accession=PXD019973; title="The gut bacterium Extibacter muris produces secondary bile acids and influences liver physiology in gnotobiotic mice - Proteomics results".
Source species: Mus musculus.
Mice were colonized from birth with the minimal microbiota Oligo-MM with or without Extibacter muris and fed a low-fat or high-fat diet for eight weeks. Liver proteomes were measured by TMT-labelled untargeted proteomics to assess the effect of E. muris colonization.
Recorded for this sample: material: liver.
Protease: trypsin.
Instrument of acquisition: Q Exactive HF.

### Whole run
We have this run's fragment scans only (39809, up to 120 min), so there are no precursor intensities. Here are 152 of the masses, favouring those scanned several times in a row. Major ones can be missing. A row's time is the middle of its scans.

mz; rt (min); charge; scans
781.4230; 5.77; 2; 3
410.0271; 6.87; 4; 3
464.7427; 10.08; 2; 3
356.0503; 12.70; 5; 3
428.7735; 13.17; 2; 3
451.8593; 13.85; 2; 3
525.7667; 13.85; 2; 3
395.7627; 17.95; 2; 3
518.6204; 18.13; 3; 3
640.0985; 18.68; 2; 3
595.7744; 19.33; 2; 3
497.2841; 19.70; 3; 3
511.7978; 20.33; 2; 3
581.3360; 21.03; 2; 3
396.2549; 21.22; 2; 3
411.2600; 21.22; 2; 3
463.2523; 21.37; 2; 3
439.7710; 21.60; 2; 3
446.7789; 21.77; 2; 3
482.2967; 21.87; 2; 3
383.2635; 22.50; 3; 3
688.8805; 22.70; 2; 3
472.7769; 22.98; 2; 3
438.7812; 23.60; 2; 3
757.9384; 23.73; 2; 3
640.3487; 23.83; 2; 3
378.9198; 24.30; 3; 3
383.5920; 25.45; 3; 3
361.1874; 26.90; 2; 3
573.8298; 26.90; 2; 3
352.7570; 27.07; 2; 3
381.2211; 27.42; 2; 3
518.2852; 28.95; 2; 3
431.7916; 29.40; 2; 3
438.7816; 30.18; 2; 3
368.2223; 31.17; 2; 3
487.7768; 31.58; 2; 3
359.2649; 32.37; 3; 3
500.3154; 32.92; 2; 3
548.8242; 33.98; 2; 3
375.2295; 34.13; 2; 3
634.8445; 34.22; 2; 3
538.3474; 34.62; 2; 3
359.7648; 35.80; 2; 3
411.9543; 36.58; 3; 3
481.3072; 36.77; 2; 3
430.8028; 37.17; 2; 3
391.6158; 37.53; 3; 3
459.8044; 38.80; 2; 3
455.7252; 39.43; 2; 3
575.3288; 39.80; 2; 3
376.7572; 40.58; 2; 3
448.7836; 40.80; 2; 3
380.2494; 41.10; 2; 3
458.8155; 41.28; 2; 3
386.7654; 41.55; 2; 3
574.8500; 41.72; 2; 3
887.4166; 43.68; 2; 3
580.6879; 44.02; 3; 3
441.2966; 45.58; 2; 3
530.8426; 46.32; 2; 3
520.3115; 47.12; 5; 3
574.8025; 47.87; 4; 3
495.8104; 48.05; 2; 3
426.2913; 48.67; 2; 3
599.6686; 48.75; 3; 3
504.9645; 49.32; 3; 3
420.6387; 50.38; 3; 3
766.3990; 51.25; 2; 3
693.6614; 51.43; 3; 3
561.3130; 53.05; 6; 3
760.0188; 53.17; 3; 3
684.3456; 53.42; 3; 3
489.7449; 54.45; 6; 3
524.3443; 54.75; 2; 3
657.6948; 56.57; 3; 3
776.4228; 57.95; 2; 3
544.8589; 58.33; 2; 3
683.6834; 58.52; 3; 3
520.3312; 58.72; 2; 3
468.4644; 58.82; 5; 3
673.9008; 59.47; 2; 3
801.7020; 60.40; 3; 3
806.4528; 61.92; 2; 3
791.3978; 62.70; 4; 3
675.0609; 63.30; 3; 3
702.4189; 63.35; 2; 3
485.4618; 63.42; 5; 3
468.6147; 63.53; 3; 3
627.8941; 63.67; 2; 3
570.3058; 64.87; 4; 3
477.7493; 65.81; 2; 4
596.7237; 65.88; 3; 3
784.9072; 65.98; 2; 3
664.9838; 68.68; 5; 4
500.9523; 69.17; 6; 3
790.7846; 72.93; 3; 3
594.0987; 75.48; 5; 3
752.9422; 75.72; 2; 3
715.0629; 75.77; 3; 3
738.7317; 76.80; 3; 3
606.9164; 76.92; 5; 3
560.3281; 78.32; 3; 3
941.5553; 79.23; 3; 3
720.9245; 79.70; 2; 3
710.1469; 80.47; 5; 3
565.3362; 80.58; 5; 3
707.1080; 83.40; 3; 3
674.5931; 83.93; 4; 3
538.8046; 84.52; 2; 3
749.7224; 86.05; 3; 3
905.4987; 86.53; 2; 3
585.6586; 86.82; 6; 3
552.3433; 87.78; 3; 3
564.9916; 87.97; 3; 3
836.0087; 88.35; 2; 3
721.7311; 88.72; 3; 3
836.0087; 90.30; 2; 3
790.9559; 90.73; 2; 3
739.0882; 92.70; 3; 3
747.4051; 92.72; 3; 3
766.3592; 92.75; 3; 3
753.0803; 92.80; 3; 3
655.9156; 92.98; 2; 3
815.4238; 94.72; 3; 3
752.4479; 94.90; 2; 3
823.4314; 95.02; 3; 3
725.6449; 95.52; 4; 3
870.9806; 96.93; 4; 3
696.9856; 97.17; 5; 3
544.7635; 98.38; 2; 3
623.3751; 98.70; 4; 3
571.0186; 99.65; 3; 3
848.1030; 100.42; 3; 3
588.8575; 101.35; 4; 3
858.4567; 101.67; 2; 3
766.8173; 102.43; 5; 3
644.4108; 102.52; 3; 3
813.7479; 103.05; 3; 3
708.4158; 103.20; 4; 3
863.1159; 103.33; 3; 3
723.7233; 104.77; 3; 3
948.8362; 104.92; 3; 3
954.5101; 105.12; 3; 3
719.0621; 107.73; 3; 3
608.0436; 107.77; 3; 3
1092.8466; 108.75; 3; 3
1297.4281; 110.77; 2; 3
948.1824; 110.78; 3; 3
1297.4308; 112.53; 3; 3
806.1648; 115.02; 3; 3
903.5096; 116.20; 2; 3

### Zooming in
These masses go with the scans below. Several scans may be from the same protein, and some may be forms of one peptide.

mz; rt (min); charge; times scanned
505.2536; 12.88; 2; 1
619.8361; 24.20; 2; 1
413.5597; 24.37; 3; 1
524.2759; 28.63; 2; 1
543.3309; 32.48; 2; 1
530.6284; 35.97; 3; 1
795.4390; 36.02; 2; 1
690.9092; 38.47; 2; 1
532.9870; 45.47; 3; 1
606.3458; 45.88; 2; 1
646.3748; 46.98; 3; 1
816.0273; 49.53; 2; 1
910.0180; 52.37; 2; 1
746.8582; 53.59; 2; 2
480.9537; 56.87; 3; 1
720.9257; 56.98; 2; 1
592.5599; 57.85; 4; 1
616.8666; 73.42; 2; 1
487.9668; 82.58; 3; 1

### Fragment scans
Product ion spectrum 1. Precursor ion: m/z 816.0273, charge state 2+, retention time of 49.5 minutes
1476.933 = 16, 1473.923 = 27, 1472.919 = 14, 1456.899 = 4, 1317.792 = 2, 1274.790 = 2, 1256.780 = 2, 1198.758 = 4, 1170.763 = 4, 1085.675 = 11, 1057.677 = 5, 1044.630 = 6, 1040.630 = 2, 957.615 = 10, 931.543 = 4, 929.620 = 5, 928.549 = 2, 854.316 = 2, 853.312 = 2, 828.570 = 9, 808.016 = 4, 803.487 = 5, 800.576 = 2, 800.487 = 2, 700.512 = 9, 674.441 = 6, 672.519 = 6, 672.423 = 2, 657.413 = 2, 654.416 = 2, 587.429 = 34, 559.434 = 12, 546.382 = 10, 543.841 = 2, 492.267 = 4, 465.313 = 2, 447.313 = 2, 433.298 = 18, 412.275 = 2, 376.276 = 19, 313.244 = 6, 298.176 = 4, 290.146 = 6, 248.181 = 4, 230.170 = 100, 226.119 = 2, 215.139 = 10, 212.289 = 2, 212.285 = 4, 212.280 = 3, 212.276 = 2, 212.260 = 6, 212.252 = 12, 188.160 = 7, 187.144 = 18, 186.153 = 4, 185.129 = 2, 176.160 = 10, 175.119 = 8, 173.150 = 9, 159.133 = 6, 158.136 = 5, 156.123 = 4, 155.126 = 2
Interpretation: (tmt)-K(tmt)LQEQLGK(tmt)
Assignment confidence: 0.99
Fragment matches:
m/z 230.170: tag ion
m/z 376.276: y1
m/z 433.298: y2
m/z 546.382: y3
m/z 559.434: a1
m/z 587.429: b1
m/z 657.413: y4-NH3
m/z 672.519: a2
m/z 674.441: y4
m/z 700.512: b2
m/z 800.576: a3
m/z 803.487: y5
m/z 828.570: b3
m/z 929.620: a4
m/z 931.543: y6
m/z 957.615: b4
m/z 1044.630: y7
m/z 1057.677: a5
m/z 1085.675: b5
m/z 1170.763: a6
m/z 1198.758: b6

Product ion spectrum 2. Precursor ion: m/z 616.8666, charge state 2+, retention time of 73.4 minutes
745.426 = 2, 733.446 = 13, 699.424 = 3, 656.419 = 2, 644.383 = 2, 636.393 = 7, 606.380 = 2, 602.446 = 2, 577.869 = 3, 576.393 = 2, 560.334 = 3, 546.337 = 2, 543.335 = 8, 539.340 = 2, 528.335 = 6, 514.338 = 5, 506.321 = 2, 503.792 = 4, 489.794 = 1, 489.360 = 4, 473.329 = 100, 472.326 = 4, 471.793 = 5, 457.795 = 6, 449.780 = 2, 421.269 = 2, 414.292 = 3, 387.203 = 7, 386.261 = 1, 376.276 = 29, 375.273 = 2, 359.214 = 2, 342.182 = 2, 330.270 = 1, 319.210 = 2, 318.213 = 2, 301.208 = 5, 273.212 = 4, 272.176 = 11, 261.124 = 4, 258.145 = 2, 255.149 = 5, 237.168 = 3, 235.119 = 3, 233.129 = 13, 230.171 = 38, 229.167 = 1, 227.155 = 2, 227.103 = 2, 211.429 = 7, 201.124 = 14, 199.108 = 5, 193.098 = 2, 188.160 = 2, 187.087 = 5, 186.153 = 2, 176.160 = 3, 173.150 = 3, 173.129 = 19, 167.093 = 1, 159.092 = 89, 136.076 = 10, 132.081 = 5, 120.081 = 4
Interpretation: TVWIPYPK(tmt)
Assignment confidence: 0.99
Fragment matches:
m/z 136.076: imm. Y
m/z 159.092: imm. W
m/z 173.129: a2
m/z 201.124: b2
m/z 230.171: tag ion
m/z 233.129: int PY-CO
m/z 261.124: int PY
m/z 376.276: y1
m/z 387.203: b3
m/z 473.329: y2
m/z 636.393: y3
m/z 733.446: y4

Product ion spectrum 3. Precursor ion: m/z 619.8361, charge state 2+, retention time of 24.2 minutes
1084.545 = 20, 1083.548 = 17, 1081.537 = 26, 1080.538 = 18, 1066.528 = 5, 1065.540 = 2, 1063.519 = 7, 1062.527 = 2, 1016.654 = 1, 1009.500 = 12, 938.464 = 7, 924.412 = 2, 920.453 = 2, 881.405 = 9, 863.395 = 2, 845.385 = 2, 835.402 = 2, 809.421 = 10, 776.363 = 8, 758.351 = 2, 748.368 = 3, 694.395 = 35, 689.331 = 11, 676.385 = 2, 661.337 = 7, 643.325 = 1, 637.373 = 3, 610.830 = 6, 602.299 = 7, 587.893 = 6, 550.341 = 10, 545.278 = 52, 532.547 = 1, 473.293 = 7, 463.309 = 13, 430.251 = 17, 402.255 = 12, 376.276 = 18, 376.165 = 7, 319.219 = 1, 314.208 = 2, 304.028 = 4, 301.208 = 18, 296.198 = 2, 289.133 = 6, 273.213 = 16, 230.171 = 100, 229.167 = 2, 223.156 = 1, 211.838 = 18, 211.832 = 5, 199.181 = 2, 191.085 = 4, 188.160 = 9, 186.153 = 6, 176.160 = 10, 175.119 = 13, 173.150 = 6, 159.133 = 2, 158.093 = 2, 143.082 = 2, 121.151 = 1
Interpretation: (tmt)-AEDGSSSK(tmt)
Assignment confidence: 0.99
Fragment matches:
m/z 230.171: tag ion
m/z 273.213: a1
m/z 301.208: b1
m/z 376.276: y1
m/z 402.255: a2
m/z 430.251: b2
m/z 463.309: y2
m/z 545.278: b3
m/z 550.341: y3
m/z 602.299: b4
m/z 610.830: precursor-H2O^2
m/z 637.373: y4
m/z 661.337: a5
m/z 676.385: y5-H2O
m/z 689.331: b5
m/z 694.395: y5
m/z 748.368: a6
m/z 758.351: b6-H2O
m/z 776.363: b6
m/z 809.421: y6
m/z 835.402: a7
m/z 845.385: b7-H2O
m/z 863.395: b7
m/z 920.453: y7-H2O
m/z 938.464: y7

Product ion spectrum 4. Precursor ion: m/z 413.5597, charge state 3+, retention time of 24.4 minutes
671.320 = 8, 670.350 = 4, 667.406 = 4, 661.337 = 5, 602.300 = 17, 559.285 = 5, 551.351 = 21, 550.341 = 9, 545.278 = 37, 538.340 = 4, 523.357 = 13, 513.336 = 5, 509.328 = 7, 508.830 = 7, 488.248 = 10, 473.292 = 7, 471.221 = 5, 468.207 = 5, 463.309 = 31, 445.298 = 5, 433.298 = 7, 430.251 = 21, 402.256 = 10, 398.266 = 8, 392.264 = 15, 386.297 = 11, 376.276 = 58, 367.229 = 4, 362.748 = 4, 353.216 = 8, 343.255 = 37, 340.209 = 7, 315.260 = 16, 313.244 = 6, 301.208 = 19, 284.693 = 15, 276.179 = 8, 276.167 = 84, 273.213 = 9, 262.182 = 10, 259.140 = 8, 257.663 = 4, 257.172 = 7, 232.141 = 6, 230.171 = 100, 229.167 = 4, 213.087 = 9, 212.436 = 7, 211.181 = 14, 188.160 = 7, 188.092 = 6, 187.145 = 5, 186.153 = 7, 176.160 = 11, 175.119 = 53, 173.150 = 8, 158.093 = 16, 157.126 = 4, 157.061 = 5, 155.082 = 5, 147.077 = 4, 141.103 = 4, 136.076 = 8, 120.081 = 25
The same neutral mass as scan 3, in a different charge state and at about the same time. Shared peaks include scan 3's b1, b2, b3, b4, y1, y2 and y3.
Interpretation: (tmt)-AEDGSSSK(tmt)
Assignment confidence: 0.99
Fragment matches:
m/z 230.171: tag ion
m/z 273.213: a1
m/z 301.208: b1
m/z 376.276: y1
m/z 402.256: a2
m/z 430.251: b2
m/z 445.298: y2-H2O
m/z 463.309: y2
m/z 545.278: b3
m/z 550.341: y3
m/z 602.300: b4
m/z 671.320: b5-H2O

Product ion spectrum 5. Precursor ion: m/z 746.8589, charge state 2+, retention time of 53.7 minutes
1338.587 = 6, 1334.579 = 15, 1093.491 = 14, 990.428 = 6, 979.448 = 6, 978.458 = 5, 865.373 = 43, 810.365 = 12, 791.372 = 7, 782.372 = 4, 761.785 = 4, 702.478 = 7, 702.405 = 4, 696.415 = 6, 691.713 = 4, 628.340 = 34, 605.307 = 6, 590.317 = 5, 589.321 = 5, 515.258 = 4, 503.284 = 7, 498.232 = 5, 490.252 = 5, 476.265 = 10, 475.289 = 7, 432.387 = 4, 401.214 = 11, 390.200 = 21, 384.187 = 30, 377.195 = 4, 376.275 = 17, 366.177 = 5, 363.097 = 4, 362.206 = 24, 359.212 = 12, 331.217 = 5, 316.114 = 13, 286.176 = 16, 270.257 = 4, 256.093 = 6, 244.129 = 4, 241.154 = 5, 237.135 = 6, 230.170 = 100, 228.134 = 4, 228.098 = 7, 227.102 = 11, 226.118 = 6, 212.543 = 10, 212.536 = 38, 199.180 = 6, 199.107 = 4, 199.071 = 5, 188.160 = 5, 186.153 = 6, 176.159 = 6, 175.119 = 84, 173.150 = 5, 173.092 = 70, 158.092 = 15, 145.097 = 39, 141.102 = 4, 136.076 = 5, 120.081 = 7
Interpretation: (tmt)-C(cam)LSC(cam)DLNPER
Assignment confidence: 0.99
Fragment matches:
m/z 158.092: y1-NH3
m/z 175.119: y1
m/z 230.170: tag ion
m/z 362.206: a1
m/z 363.097: int SC(cam)D
m/z 384.187: y3-NH3
m/z 390.200: b1
m/z 401.214: y3
m/z 475.289: a2
m/z 498.232: y4-NH3
m/z 503.284: b2
m/z 515.258: y4
m/z 590.317: b3
m/z 628.340: y5
m/z 865.373: b5
m/z 978.458: b6
m/z 990.428: y8

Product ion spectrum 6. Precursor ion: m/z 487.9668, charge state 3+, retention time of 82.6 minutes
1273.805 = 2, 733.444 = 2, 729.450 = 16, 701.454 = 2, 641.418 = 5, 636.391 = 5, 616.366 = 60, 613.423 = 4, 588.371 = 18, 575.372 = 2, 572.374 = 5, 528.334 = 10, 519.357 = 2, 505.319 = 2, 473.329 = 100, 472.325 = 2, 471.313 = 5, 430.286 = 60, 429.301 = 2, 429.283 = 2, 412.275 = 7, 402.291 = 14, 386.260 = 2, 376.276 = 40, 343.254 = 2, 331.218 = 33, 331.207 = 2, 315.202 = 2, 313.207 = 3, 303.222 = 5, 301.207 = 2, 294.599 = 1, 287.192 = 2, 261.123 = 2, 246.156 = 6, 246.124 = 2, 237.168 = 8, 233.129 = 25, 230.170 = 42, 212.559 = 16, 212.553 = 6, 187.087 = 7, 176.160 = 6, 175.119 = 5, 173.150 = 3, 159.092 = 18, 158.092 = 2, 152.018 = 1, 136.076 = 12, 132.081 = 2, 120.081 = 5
Compared with scan 2, this peptide measures about 229.16 Da heavier. Recurring here: that scan's y1, y2, y3 and y4. Moved by the same mass: scan 2's b2 to 430.286, b3 to 616.366.
Interpretation: (tmt)-TVWIPYPK(tmt)
Assignment confidence: 0.99
Fragment matches:
m/z 136.076: imm. Y
m/z 159.092: imm. W
m/z 230.170: tag ion
m/z 233.129: int PY-CO
m/z 237.168: y2^2
m/z 261.123: int PY
m/z 303.222: a1
m/z 331.218: b1
m/z 376.276: y1
m/z 402.291: a2
m/z 412.275: b2-H2O
m/z 430.286: b2
m/z 473.329: y2
m/z 588.371: a3
m/z 616.366: b3
m/z 636.391: y3
m/z 701.454: a4
m/z 729.450: b4
m/z 733.444: y4

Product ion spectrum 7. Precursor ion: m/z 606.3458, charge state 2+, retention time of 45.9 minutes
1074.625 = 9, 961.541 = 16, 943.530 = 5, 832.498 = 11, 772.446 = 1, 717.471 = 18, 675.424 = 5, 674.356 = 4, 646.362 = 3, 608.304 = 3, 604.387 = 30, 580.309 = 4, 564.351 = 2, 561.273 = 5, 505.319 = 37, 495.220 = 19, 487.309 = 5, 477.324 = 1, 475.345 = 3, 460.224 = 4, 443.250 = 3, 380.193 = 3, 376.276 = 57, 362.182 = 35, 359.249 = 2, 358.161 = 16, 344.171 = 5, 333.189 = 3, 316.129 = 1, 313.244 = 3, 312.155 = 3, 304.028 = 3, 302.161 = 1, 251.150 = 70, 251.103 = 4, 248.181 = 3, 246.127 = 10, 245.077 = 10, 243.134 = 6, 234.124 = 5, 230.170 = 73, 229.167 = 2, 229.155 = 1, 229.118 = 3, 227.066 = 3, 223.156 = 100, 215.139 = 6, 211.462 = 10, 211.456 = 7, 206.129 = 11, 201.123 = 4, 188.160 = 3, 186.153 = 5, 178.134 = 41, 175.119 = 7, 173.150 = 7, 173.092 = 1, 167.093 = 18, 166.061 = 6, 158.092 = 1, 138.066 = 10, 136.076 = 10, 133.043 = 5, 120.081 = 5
Interpretation: HLEDIVEK(tmt)
Assignment confidence: 0.99
Fragment matches:
m/z 201.123: int DI-CO
m/z 215.139: int LE-CO
m/z 223.156: a2
m/z 227.066: int ED-H2O
m/z 229.118: int DI
m/z 230.170: tag ion
m/z 243.134: int LE
m/z 245.077: int ED
m/z 251.150: b2
m/z 358.161: int LED
m/z 359.249: y1-NH3
m/z 362.182: b3-H2O
m/z 376.276: y1
m/z 380.193: b3
m/z 487.309: y2-H2O
m/z 495.220: b4
m/z 505.319: y2
m/z 580.309: a5
m/z 604.387: y3
m/z 608.304: b5
m/z 717.471: y4
m/z 832.498: y5
m/z 943.530: y6-H2O
m/z 961.541: y6
m/z 1074.625: y7

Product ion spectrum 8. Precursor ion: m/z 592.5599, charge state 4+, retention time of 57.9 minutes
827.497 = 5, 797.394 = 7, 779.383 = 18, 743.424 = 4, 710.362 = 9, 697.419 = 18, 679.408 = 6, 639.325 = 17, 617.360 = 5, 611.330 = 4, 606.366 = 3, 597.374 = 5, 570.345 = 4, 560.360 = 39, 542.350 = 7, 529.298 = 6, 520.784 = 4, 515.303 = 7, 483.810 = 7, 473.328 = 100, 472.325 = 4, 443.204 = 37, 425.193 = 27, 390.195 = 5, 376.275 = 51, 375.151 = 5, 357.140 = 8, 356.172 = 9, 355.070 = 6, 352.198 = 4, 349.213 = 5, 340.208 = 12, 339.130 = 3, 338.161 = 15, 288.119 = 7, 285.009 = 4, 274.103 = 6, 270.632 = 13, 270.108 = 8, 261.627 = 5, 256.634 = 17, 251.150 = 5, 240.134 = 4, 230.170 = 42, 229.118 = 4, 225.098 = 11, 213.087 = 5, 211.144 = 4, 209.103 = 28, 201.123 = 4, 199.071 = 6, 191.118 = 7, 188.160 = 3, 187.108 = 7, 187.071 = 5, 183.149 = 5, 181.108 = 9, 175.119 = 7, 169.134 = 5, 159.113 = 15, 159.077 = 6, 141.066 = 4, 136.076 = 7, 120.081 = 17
Interpretation: HAFSPVASVESASGETLHSPK(tmt)
Assignment confidence: 0.99
Fragment matches:
m/z 120.081: imm. F
m/z 141.066: int AS-H2O
m/z 159.077: int AS
m/z 159.113: int SV-CO
m/z 181.108: a2
m/z 187.071: int GE
m/z 187.108: int SV
m/z 201.123: int VE-CO
m/z 209.103: b2
m/z 225.098: int HS
m/z 229.118: int VE
m/z 230.170: tag ion
m/z 251.150: int LH
m/z 261.627: b5-H2O^2
m/z 270.108: int ESA-H2O
m/z 270.632: b5^2
m/z 274.103: int SGE
m/z 288.119: int ESA
m/z 338.161: b3-H2O
m/z 340.208: y4-H2O^2
m/z 349.213: y4^2
m/z 352.198: int TLH
m/z 356.172: b3
m/z 375.151: int ESAS
m/z 376.275: y1
m/z 390.195: b8-H2O^2
m/z 425.193: b4-H2O
m/z 443.204: b4
m/z 473.328: y2
m/z 542.350: y3-H2O
m/z 560.360: y3
m/z 611.330: a6
m/z 639.325: b6
m/z 679.408: y4-H2O
m/z 697.419: y4
m/z 710.362: b7
m/z 779.383: b8-H2O
m/z 797.394: b8

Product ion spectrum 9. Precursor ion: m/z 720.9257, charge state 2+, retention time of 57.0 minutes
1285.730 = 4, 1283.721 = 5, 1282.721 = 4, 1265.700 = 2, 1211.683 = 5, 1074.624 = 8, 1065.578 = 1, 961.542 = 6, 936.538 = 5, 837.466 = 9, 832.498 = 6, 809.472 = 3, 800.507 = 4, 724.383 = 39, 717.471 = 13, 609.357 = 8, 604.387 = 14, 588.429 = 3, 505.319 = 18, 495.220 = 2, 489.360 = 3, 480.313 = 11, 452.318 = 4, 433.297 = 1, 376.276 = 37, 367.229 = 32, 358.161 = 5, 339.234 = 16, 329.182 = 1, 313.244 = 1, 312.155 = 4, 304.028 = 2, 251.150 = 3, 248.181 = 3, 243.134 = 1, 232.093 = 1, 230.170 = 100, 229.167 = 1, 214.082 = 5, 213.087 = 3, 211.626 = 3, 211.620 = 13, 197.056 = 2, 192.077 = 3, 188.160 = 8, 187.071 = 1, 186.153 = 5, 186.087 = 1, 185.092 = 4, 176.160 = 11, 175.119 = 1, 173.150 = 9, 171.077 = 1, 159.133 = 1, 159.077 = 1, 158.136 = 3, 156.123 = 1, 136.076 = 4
Against scan 7, this peptide measures about 229.16 Da heavier. Recurring here: that scan's y1, y2, y3, y4, y5, y6 and y7. Moved by the same mass: that scan's b2 to 480.313, b3 to 609.357, b4 to 724.383, b5 to 837.466.
Interpretation: (tmt)-HLEDIVEK(tmt)
Assignment confidence: 0.99
Fragment matches:
m/z 230.170: tag ion
m/z 243.134: int LE
m/z 339.234: a1
m/z 358.161: int LED
m/z 367.229: b1
m/z 376.276: y1
m/z 452.318: a2
m/z 480.313: b2
m/z 505.319: y2
m/z 604.387: y3
m/z 609.357: b3
m/z 717.471: y4
m/z 724.383: b4
m/z 809.472: a5
m/z 832.498: y5
m/z 837.466: b5
m/z 936.538: b6
m/z 961.542: y6
m/z 1065.578: b7
m/z 1074.624: y7

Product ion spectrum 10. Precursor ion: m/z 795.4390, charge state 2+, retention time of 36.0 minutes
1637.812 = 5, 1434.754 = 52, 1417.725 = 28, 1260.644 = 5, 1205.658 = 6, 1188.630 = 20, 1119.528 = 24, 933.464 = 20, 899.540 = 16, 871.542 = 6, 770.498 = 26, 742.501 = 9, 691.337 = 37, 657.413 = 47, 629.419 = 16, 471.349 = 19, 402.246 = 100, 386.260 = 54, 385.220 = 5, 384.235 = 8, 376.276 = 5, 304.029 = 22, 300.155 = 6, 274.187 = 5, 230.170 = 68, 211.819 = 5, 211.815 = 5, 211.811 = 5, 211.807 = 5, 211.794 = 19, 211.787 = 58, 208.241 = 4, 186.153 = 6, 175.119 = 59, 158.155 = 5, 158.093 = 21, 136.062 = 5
Interpretation: LK(tmt)GELESSDQVR
Assignment confidence: 0.99
Fragment matches:
m/z 158.093: y1-NH3
m/z 175.119: y1
m/z 230.170: tag ion
m/z 274.187: y2
m/z 300.155: int GEL
m/z 384.235: y3-H2O
m/z 385.220: y3-NH3
m/z 402.246: y3
m/z 471.349: b2
m/z 629.419: a4
m/z 657.413: b4
m/z 691.337: y6
m/z 742.501: a5
m/z 770.498: b5
m/z 871.542: a6
m/z 899.540: b6
m/z 933.464: y8
m/z 1119.528: y10
m/z 1188.630: b9

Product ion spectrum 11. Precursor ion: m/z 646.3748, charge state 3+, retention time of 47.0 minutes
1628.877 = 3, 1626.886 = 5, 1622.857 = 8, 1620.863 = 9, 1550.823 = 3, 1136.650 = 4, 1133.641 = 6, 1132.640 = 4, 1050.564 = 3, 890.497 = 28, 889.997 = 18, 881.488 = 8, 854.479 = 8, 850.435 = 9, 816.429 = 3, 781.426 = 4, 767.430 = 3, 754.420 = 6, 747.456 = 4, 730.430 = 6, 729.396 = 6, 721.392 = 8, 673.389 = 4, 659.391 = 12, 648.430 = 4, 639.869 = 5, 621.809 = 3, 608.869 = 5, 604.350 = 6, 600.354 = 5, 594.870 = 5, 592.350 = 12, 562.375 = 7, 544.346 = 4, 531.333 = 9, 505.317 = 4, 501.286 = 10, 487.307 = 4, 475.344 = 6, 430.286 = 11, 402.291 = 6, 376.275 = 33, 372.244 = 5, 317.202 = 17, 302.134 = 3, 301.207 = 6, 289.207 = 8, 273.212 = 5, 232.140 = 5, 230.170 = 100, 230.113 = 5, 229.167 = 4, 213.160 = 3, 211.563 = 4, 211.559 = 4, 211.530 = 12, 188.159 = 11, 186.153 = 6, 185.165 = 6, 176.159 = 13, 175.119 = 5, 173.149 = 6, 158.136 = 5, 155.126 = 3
Interpretation: (tmt)-SLTQAK(tmt)EESEK(tmt)
Assignment confidence: 0.99
Fragment matches:
m/z 230.170: tag ion
m/z 289.207: a1
m/z 317.202: b1
m/z 376.275: y1
m/z 402.291: a2
m/z 430.286: b2
m/z 487.307: y2-H2O
m/z 505.317: y2
m/z 531.333: b3
m/z 544.346: b6^2
m/z 592.350: y3
m/z 600.354: b7-NH3^2
m/z 604.350: y6^2
m/z 608.869: b7^2
m/z 639.869: y7^2
m/z 659.391: b4
m/z 673.389: b8^2
m/z 721.392: y4
m/z 730.430: b5
m/z 754.420: y9^2
m/z 781.426: b10^2
m/z 850.435: y5
Apparently also in the isolation window: (tmt)-AAEVESVK(tmt), charge 2, m/z 645.89; its peaks: b2 372.244, y2 475.344, b3 501.286, y3 562.375, b5 729.396, b6 816.429

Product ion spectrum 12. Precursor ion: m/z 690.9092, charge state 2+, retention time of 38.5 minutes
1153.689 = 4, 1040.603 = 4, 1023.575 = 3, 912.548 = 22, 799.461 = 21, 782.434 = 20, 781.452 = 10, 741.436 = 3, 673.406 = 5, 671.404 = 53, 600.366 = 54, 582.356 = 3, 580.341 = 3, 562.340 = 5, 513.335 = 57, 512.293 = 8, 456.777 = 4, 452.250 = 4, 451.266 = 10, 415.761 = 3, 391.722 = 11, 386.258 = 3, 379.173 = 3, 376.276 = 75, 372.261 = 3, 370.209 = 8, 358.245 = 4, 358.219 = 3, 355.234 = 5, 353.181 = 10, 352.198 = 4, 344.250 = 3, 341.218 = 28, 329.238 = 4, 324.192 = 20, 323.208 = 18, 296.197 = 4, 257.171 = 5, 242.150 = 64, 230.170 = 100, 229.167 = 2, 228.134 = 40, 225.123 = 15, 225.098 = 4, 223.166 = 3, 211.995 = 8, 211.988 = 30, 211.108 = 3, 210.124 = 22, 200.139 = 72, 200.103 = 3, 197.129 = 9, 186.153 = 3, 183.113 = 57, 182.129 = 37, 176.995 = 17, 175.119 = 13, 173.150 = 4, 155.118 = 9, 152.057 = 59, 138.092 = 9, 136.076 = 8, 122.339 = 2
Interpretation: QVLQLQASHK(tmt)
Assignment confidence: 0.99
Fragment matches:
m/z 200.103: int QA
m/z 200.139: a2
m/z 210.124: b2-H2O
m/z 211.108: b2-NH3
m/z 225.098: int SH
m/z 228.134: b2
m/z 230.170: tag ion
m/z 242.150: int LQ
m/z 323.208: b3-H2O
m/z 324.192: b3-NH3
m/z 341.218: b3
m/z 355.234: int LQL
m/z 370.209: int QLQ
m/z 376.276: y1
m/z 391.722: y5-NH3^2
m/z 451.266: b4-H2O
m/z 452.250: b4-NH3
m/z 456.777: y6^2
m/z 512.293: y7-NH3^2
m/z 513.335: y2
m/z 582.356: b5
m/z 600.366: y3
m/z 671.404: y4
m/z 781.452: b7
m/z 782.434: y5-NH3
m/z 799.461: y5
m/z 912.548: y6
m/z 1023.575: y7-NH3
m/z 1040.603: y7
m/z 1153.689: y8

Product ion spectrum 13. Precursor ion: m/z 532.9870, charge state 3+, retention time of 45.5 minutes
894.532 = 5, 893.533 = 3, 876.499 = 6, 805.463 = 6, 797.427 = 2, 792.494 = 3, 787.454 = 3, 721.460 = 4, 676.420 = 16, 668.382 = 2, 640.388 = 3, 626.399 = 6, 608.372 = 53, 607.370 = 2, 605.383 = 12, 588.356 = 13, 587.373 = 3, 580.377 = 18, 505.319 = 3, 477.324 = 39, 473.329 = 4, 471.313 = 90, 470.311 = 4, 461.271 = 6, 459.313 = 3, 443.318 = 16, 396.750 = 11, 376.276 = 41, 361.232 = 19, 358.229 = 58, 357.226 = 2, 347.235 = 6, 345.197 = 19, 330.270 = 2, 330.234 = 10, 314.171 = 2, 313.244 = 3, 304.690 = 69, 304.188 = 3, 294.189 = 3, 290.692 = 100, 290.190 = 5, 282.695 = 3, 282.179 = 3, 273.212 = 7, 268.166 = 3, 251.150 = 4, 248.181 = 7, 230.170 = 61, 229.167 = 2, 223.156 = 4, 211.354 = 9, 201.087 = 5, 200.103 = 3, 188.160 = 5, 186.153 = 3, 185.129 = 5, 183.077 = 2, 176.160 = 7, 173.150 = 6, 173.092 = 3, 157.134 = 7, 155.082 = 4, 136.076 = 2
Interpretation: (tmt)-QLHLAEAQTK(tmt)
Assignment confidence: 0.99
Fragment matches:
m/z 157.134: int LA-CO
m/z 173.092: int AE-CO
m/z 183.077: int AE-H2O
m/z 185.129: int LA
m/z 200.103: int AQ
m/z 201.087: int AE
m/z 223.156: int LH-CO
m/z 230.170: tag ion
m/z 251.150: int LH
m/z 294.189: y3-H2O^2
m/z 304.690: b3^2
m/z 314.171: int LAE
m/z 330.234: a1
m/z 358.229: b1
m/z 361.232: b4^2
m/z 376.276: y1
m/z 396.750: b5^2
m/z 443.318: a2
m/z 459.313: y2-H2O
m/z 461.271: b6^2
m/z 471.313: b2
m/z 477.324: y2
m/z 580.377: a3
m/z 587.373: y3-H2O
m/z 588.356: y3-NH3
m/z 605.383: y3
m/z 608.372: b3
m/z 676.420: y4
m/z 721.460: b4
m/z 787.454: y5-H2O
m/z 792.494: b5
m/z 805.463: y5
m/z 876.499: y6

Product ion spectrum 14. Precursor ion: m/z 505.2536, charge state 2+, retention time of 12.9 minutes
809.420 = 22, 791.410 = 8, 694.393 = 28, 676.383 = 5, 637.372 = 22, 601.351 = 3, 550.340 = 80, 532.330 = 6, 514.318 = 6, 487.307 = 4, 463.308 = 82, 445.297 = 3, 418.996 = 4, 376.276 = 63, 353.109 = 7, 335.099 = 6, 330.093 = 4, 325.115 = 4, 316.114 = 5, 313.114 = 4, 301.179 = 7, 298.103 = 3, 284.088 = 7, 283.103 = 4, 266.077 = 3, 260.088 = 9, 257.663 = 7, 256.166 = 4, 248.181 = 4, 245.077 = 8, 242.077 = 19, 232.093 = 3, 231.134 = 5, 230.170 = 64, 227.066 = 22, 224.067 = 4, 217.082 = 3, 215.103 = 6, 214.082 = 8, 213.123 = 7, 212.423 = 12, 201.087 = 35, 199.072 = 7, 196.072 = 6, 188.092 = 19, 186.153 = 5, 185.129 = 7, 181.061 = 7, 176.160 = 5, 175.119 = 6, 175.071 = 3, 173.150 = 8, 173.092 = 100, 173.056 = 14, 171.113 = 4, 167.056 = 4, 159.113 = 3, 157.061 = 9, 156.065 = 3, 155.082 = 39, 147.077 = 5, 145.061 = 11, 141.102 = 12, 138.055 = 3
Against scan 4, this peptide measures about 229.16 Da lighter. The peaks in common include scan 4's y1, y2 and y3. Shifted by that mass: scan 4's b2 to 201.087, b3 to 316.114.
Interpretation: AEDGSSSK(tmt)
Assignment confidence: 0.99
Fragment matches:
m/z 145.061: int GS
m/z 147.077: int SS-CO
m/z 157.061: int SS-H2O
m/z 173.056: int DG
m/z 173.092: a2
m/z 175.071: int SS
m/z 201.087: b2
m/z 214.082: int GSS-H2O
m/z 217.082: int ED-CO
m/z 227.066: int ED-H2O
m/z 230.170: tag ion
m/z 232.093: int GSS
m/z 242.077: int DGS-H2O
m/z 245.077: int ED
m/z 260.088: int DGS
m/z 298.103: b3-H2O
m/z 316.114: b3
m/z 376.276: y1
m/z 445.297: y2-H2O
m/z 463.308: y2
m/z 532.330: y3-H2O
m/z 550.340: y3
m/z 637.372: y4
m/z 676.383: y5-H2O
m/z 694.393: y5
m/z 791.410: y6-H2O
m/z 809.420: y6

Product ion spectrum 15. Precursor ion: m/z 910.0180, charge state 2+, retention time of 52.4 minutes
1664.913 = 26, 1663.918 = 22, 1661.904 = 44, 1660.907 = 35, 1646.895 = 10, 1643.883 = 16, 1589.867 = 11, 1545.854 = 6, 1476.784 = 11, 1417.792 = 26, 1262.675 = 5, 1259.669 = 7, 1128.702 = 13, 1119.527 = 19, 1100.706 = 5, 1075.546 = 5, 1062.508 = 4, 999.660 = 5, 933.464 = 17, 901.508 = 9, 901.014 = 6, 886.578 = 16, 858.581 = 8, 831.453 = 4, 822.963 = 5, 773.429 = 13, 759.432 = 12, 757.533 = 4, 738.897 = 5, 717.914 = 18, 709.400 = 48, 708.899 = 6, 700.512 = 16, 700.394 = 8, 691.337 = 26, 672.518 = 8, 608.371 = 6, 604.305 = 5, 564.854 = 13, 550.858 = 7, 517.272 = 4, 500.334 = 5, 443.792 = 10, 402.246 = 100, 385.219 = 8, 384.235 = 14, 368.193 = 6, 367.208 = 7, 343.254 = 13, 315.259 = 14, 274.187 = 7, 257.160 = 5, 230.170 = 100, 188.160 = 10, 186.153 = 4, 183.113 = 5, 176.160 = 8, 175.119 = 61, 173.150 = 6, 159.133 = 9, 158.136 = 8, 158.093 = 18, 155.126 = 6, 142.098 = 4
Relative to scan 10, the neutral mass is about 229.16 Da heavier. The peaks in common include scan 10's y1, y2, y3, y6, y8 and y10. Moved by the same mass: scan 10's b2 to 700.512, b4 to 886.578, b5 to 999.660, b6 to 1128.702, b9 to 1417.792.
Interpretation: (tmt)-LK(tmt)GELESSDQVR
Assignment confidence: 0.99
Fragment matches:
m/z 158.093: y1-NH3
m/z 175.119: y1
m/z 230.170: tag ion
m/z 257.160: y2-NH3
m/z 274.187: y2
m/z 315.259: a1
m/z 343.254: b1
m/z 384.235: y3-H2O
m/z 385.219: y3-NH3
m/z 402.246: y3
m/z 517.272: y4
m/z 564.854: b6^2
m/z 604.305: y5
m/z 608.371: b7^2
m/z 672.518: a2
m/z 691.337: y6
m/z 700.394: b9-H2O^2
m/z 700.512: b2
m/z 709.400: b9^2
m/z 738.897: y11^2
m/z 757.533: b3
m/z 773.429: b10^2
m/z 822.963: b11^2
m/z 858.581: a4
m/z 886.578: b4
m/z 901.014: precursor-H2O^2
m/z 901.508: precursor-NH3^2
m/z 933.464: y8
m/z 999.660: b5
m/z 1062.508: y9
m/z 1100.706: a6
m/z 1119.527: y10
m/z 1128.702: b6
m/z 1417.792: b9
m/z 1476.784: y11
m/z 1545.854: b10

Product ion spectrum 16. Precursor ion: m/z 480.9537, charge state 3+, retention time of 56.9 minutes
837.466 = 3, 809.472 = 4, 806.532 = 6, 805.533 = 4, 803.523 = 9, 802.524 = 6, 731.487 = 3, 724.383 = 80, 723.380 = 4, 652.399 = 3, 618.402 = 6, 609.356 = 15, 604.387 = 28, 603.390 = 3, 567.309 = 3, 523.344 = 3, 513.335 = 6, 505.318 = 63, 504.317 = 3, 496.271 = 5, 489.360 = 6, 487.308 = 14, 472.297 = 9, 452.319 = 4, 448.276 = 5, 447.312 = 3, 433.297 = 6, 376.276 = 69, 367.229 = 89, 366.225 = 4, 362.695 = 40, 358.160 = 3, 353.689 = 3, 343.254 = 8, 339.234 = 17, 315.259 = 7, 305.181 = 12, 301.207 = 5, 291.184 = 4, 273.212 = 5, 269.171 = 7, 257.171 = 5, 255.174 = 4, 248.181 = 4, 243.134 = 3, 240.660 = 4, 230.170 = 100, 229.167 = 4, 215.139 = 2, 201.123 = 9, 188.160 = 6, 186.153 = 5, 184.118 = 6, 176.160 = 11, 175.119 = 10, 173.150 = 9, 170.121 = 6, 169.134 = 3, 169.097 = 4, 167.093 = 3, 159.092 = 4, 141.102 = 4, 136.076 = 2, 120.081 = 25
The same neutral mass as scan 9, at another charge and at about the same time. The peaks in common include that scan's b1, b3, b4, b5, y1, y2 and y3.
Interpretation: (tmt)-HLEDIVEK(tmt)
Assignment confidence: 0.99
Fragment matches:
m/z 184.118: b1^2
m/z 215.139: int LE-CO
m/z 230.170: tag ion
m/z 240.660: b2^2
m/z 243.134: int LE
m/z 305.181: b3^2
m/z 339.234: a1
m/z 353.689: b4-H2O^2
m/z 358.160: int LED
m/z 362.695: b4^2
m/z 367.229: b1
m/z 376.276: y1
m/z 452.319: a2
m/z 487.308: y2-H2O
m/z 505.318: y2
m/z 604.387: y3
m/z 609.356: b3
m/z 724.383: b4
m/z 809.472: a5
m/z 837.466: b5

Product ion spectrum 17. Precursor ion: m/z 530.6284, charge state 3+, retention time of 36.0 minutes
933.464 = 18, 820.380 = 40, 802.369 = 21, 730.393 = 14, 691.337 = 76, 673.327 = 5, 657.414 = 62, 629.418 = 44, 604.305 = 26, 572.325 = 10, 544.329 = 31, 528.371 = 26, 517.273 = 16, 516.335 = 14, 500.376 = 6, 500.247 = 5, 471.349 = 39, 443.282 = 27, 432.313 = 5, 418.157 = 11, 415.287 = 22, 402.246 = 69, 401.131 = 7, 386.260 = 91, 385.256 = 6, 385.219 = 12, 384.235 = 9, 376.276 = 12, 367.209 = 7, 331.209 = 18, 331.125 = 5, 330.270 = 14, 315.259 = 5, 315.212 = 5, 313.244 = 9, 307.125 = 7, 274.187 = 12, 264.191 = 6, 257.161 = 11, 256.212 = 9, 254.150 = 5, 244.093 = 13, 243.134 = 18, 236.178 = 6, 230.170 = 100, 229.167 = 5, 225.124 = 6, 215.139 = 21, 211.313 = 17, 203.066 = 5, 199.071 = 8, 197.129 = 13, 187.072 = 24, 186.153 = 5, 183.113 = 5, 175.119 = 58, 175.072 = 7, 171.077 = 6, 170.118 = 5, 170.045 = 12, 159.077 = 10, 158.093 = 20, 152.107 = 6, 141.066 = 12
Same neutral mass as scan 10, in a different charge state and at about the same time. Recurring here: scan 10's b2, b4, y1, y2, y3, y6 and y8.
Interpretation: LK(tmt)GELESSDQVR
Assignment confidence: 0.99
Fragment matches:
m/z 158.093: y1-NH3
m/z 159.077: int GE-CO
m/z 175.072: int SS
m/z 175.119: y1
m/z 187.072: int GE
m/z 203.066: int SD
m/z 215.139: int EL-CO
m/z 225.124: int EL-H2O
m/z 230.170: tag ion
m/z 236.178: b2^2
m/z 243.134: int EL
m/z 244.093: int DQ
m/z 257.161: y2-NH3
m/z 274.187: y2
m/z 331.125: int SDQ
m/z 384.235: y3-H2O
m/z 385.219: y3-NH3
m/z 402.246: y3
m/z 415.287: int K(tmt)G
m/z 418.157: int SSDQ
m/z 471.349: b2
m/z 500.247: y4-NH3
m/z 500.376: a3
m/z 517.273: y4
m/z 528.371: b3
m/z 544.329: int K(tmt)GE
m/z 604.305: y5
m/z 629.418: a4
m/z 657.414: b4
m/z 673.327: y6-H2O
m/z 691.337: y6
m/z 802.369: y7-H2O
m/z 820.380: y7
m/z 933.464: y8

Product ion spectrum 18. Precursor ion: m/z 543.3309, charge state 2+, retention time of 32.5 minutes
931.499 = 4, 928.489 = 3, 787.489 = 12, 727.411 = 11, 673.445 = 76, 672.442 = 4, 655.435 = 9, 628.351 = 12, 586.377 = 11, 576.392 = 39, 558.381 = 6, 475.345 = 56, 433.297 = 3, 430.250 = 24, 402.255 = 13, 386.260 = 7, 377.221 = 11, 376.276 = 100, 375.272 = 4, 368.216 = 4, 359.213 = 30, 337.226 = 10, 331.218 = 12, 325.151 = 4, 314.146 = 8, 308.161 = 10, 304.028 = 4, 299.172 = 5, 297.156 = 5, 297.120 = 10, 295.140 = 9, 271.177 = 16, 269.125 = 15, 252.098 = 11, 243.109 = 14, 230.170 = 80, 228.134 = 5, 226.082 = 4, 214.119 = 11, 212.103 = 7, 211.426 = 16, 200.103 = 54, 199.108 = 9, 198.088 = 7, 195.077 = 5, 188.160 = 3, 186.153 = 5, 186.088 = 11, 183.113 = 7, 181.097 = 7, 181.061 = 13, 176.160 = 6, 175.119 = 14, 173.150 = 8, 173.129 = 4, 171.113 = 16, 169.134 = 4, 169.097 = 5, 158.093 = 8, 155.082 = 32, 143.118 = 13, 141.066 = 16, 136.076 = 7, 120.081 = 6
Interpretation: AGAVNPTVK(tmt)
Assignment confidence: 0.99
Fragment matches:
m/z 200.103: b3
m/z 228.134: int GAV
m/z 230.170: tag ion
m/z 271.177: a4
m/z 299.172: b4
m/z 337.226: y4^2
m/z 376.276: y1
m/z 475.345: y2
m/z 558.381: y3-H2O
m/z 576.392: y3
m/z 655.435: y4-H2O
m/z 673.445: y4
m/z 787.489: y5

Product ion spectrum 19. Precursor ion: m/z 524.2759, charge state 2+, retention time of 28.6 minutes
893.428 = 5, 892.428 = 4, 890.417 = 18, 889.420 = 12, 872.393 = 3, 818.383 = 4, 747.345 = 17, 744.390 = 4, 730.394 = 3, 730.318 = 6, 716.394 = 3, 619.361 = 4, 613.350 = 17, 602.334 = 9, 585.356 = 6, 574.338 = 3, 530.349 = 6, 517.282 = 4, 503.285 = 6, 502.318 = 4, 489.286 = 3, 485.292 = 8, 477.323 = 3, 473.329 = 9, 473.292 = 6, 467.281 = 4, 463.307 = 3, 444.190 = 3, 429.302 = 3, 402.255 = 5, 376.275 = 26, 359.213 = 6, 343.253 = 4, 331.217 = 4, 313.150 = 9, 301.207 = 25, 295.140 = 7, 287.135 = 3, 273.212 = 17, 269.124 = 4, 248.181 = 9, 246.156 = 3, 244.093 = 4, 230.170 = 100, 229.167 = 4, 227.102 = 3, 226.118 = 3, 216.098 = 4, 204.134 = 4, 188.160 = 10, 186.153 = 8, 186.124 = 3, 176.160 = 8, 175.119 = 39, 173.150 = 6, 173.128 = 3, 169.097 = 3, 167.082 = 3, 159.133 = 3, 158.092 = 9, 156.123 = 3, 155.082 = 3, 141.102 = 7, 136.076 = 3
Interpretation: (tmt)-APSQMER
Assignment confidence: 0.95
Fragment matches:
m/z 158.092: y1-NH3
m/z 175.119: y1
m/z 230.170: tag ion
m/z 273.212: a1
m/z 287.135: y2-NH3
m/z 295.140: int PSQ-H2O
m/z 301.207: b1
m/z 313.150: int PSQ
m/z 444.190: int PSQM
m/z 467.281: b3-H2O
m/z 485.292: b3
m/z 585.356: a4
m/z 613.350: b4
m/z 716.394: a5
m/z 730.318: y6-NH3
m/z 744.390: b5
m/z 747.345: y6

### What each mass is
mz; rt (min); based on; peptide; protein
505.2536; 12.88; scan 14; AEDGSSSK(tmt); Rrbp1
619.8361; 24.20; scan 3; (tmt)-AEDGSSSK(tmt); Rrbp1
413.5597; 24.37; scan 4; (tmt)-AEDGSSSK(tmt); Rrbp1
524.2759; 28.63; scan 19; (tmt)-APSQMER; S100a9
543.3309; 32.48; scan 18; AGAVNPTVK(tmt); Dpp4
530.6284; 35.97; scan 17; LK(tmt)GELESSDQVR; Rrbp1
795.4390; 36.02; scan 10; LK(tmt)GELESSDQVR; Rrbp1
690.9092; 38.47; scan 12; QVLQLQASHK(tmt); Rrbp1
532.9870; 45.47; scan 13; (tmt)-QLHLAEAQTK(tmt); Rrbp1
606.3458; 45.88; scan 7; HLEDIVEK(tmt); Rrbp1
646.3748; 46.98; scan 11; (tmt)-SLTQAK(tmt)EESEK(tmt); Rrbp1
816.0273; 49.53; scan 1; (tmt)-K(tmt)LQEQLGK(tmt); Rrbp1
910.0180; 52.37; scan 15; (tmt)-LK(tmt)GELESSDQVR; Rrbp1
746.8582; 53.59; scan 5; (tmt)-C(cam)LSC(cam)DLNPER; Dpp4
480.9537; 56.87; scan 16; (tmt)-HLEDIVEK(tmt); Rrbp1
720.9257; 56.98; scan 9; (tmt)-HLEDIVEK(tmt); Rrbp1
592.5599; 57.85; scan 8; HAFSPVASVESASGETLHSPK(tmt); Ahsg
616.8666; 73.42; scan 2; TVWIPYPK(tmt); Dpp4
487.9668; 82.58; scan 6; (tmt)-TVWIPYPK(tmt); Dpp4

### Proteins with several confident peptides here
- Scans 1, 3, 4, 7, 9, 10, 11, 12, 13, 14, 15, 16 and 17: 7 peptides of Ribosome-binding protein 1 (Rrbp1, Q99PL5). These scans cover residues 1068-1077, 1244-1264, 1375-1394 and 1585-1600 of its 1605 residues.
- Scans 2, 5, 6 and 18: 3 peptides of Dipeptidyl peptidase 4 (Dpp4, P28843). These scans cover residues 245-261 and 438-447 of its 760 residues.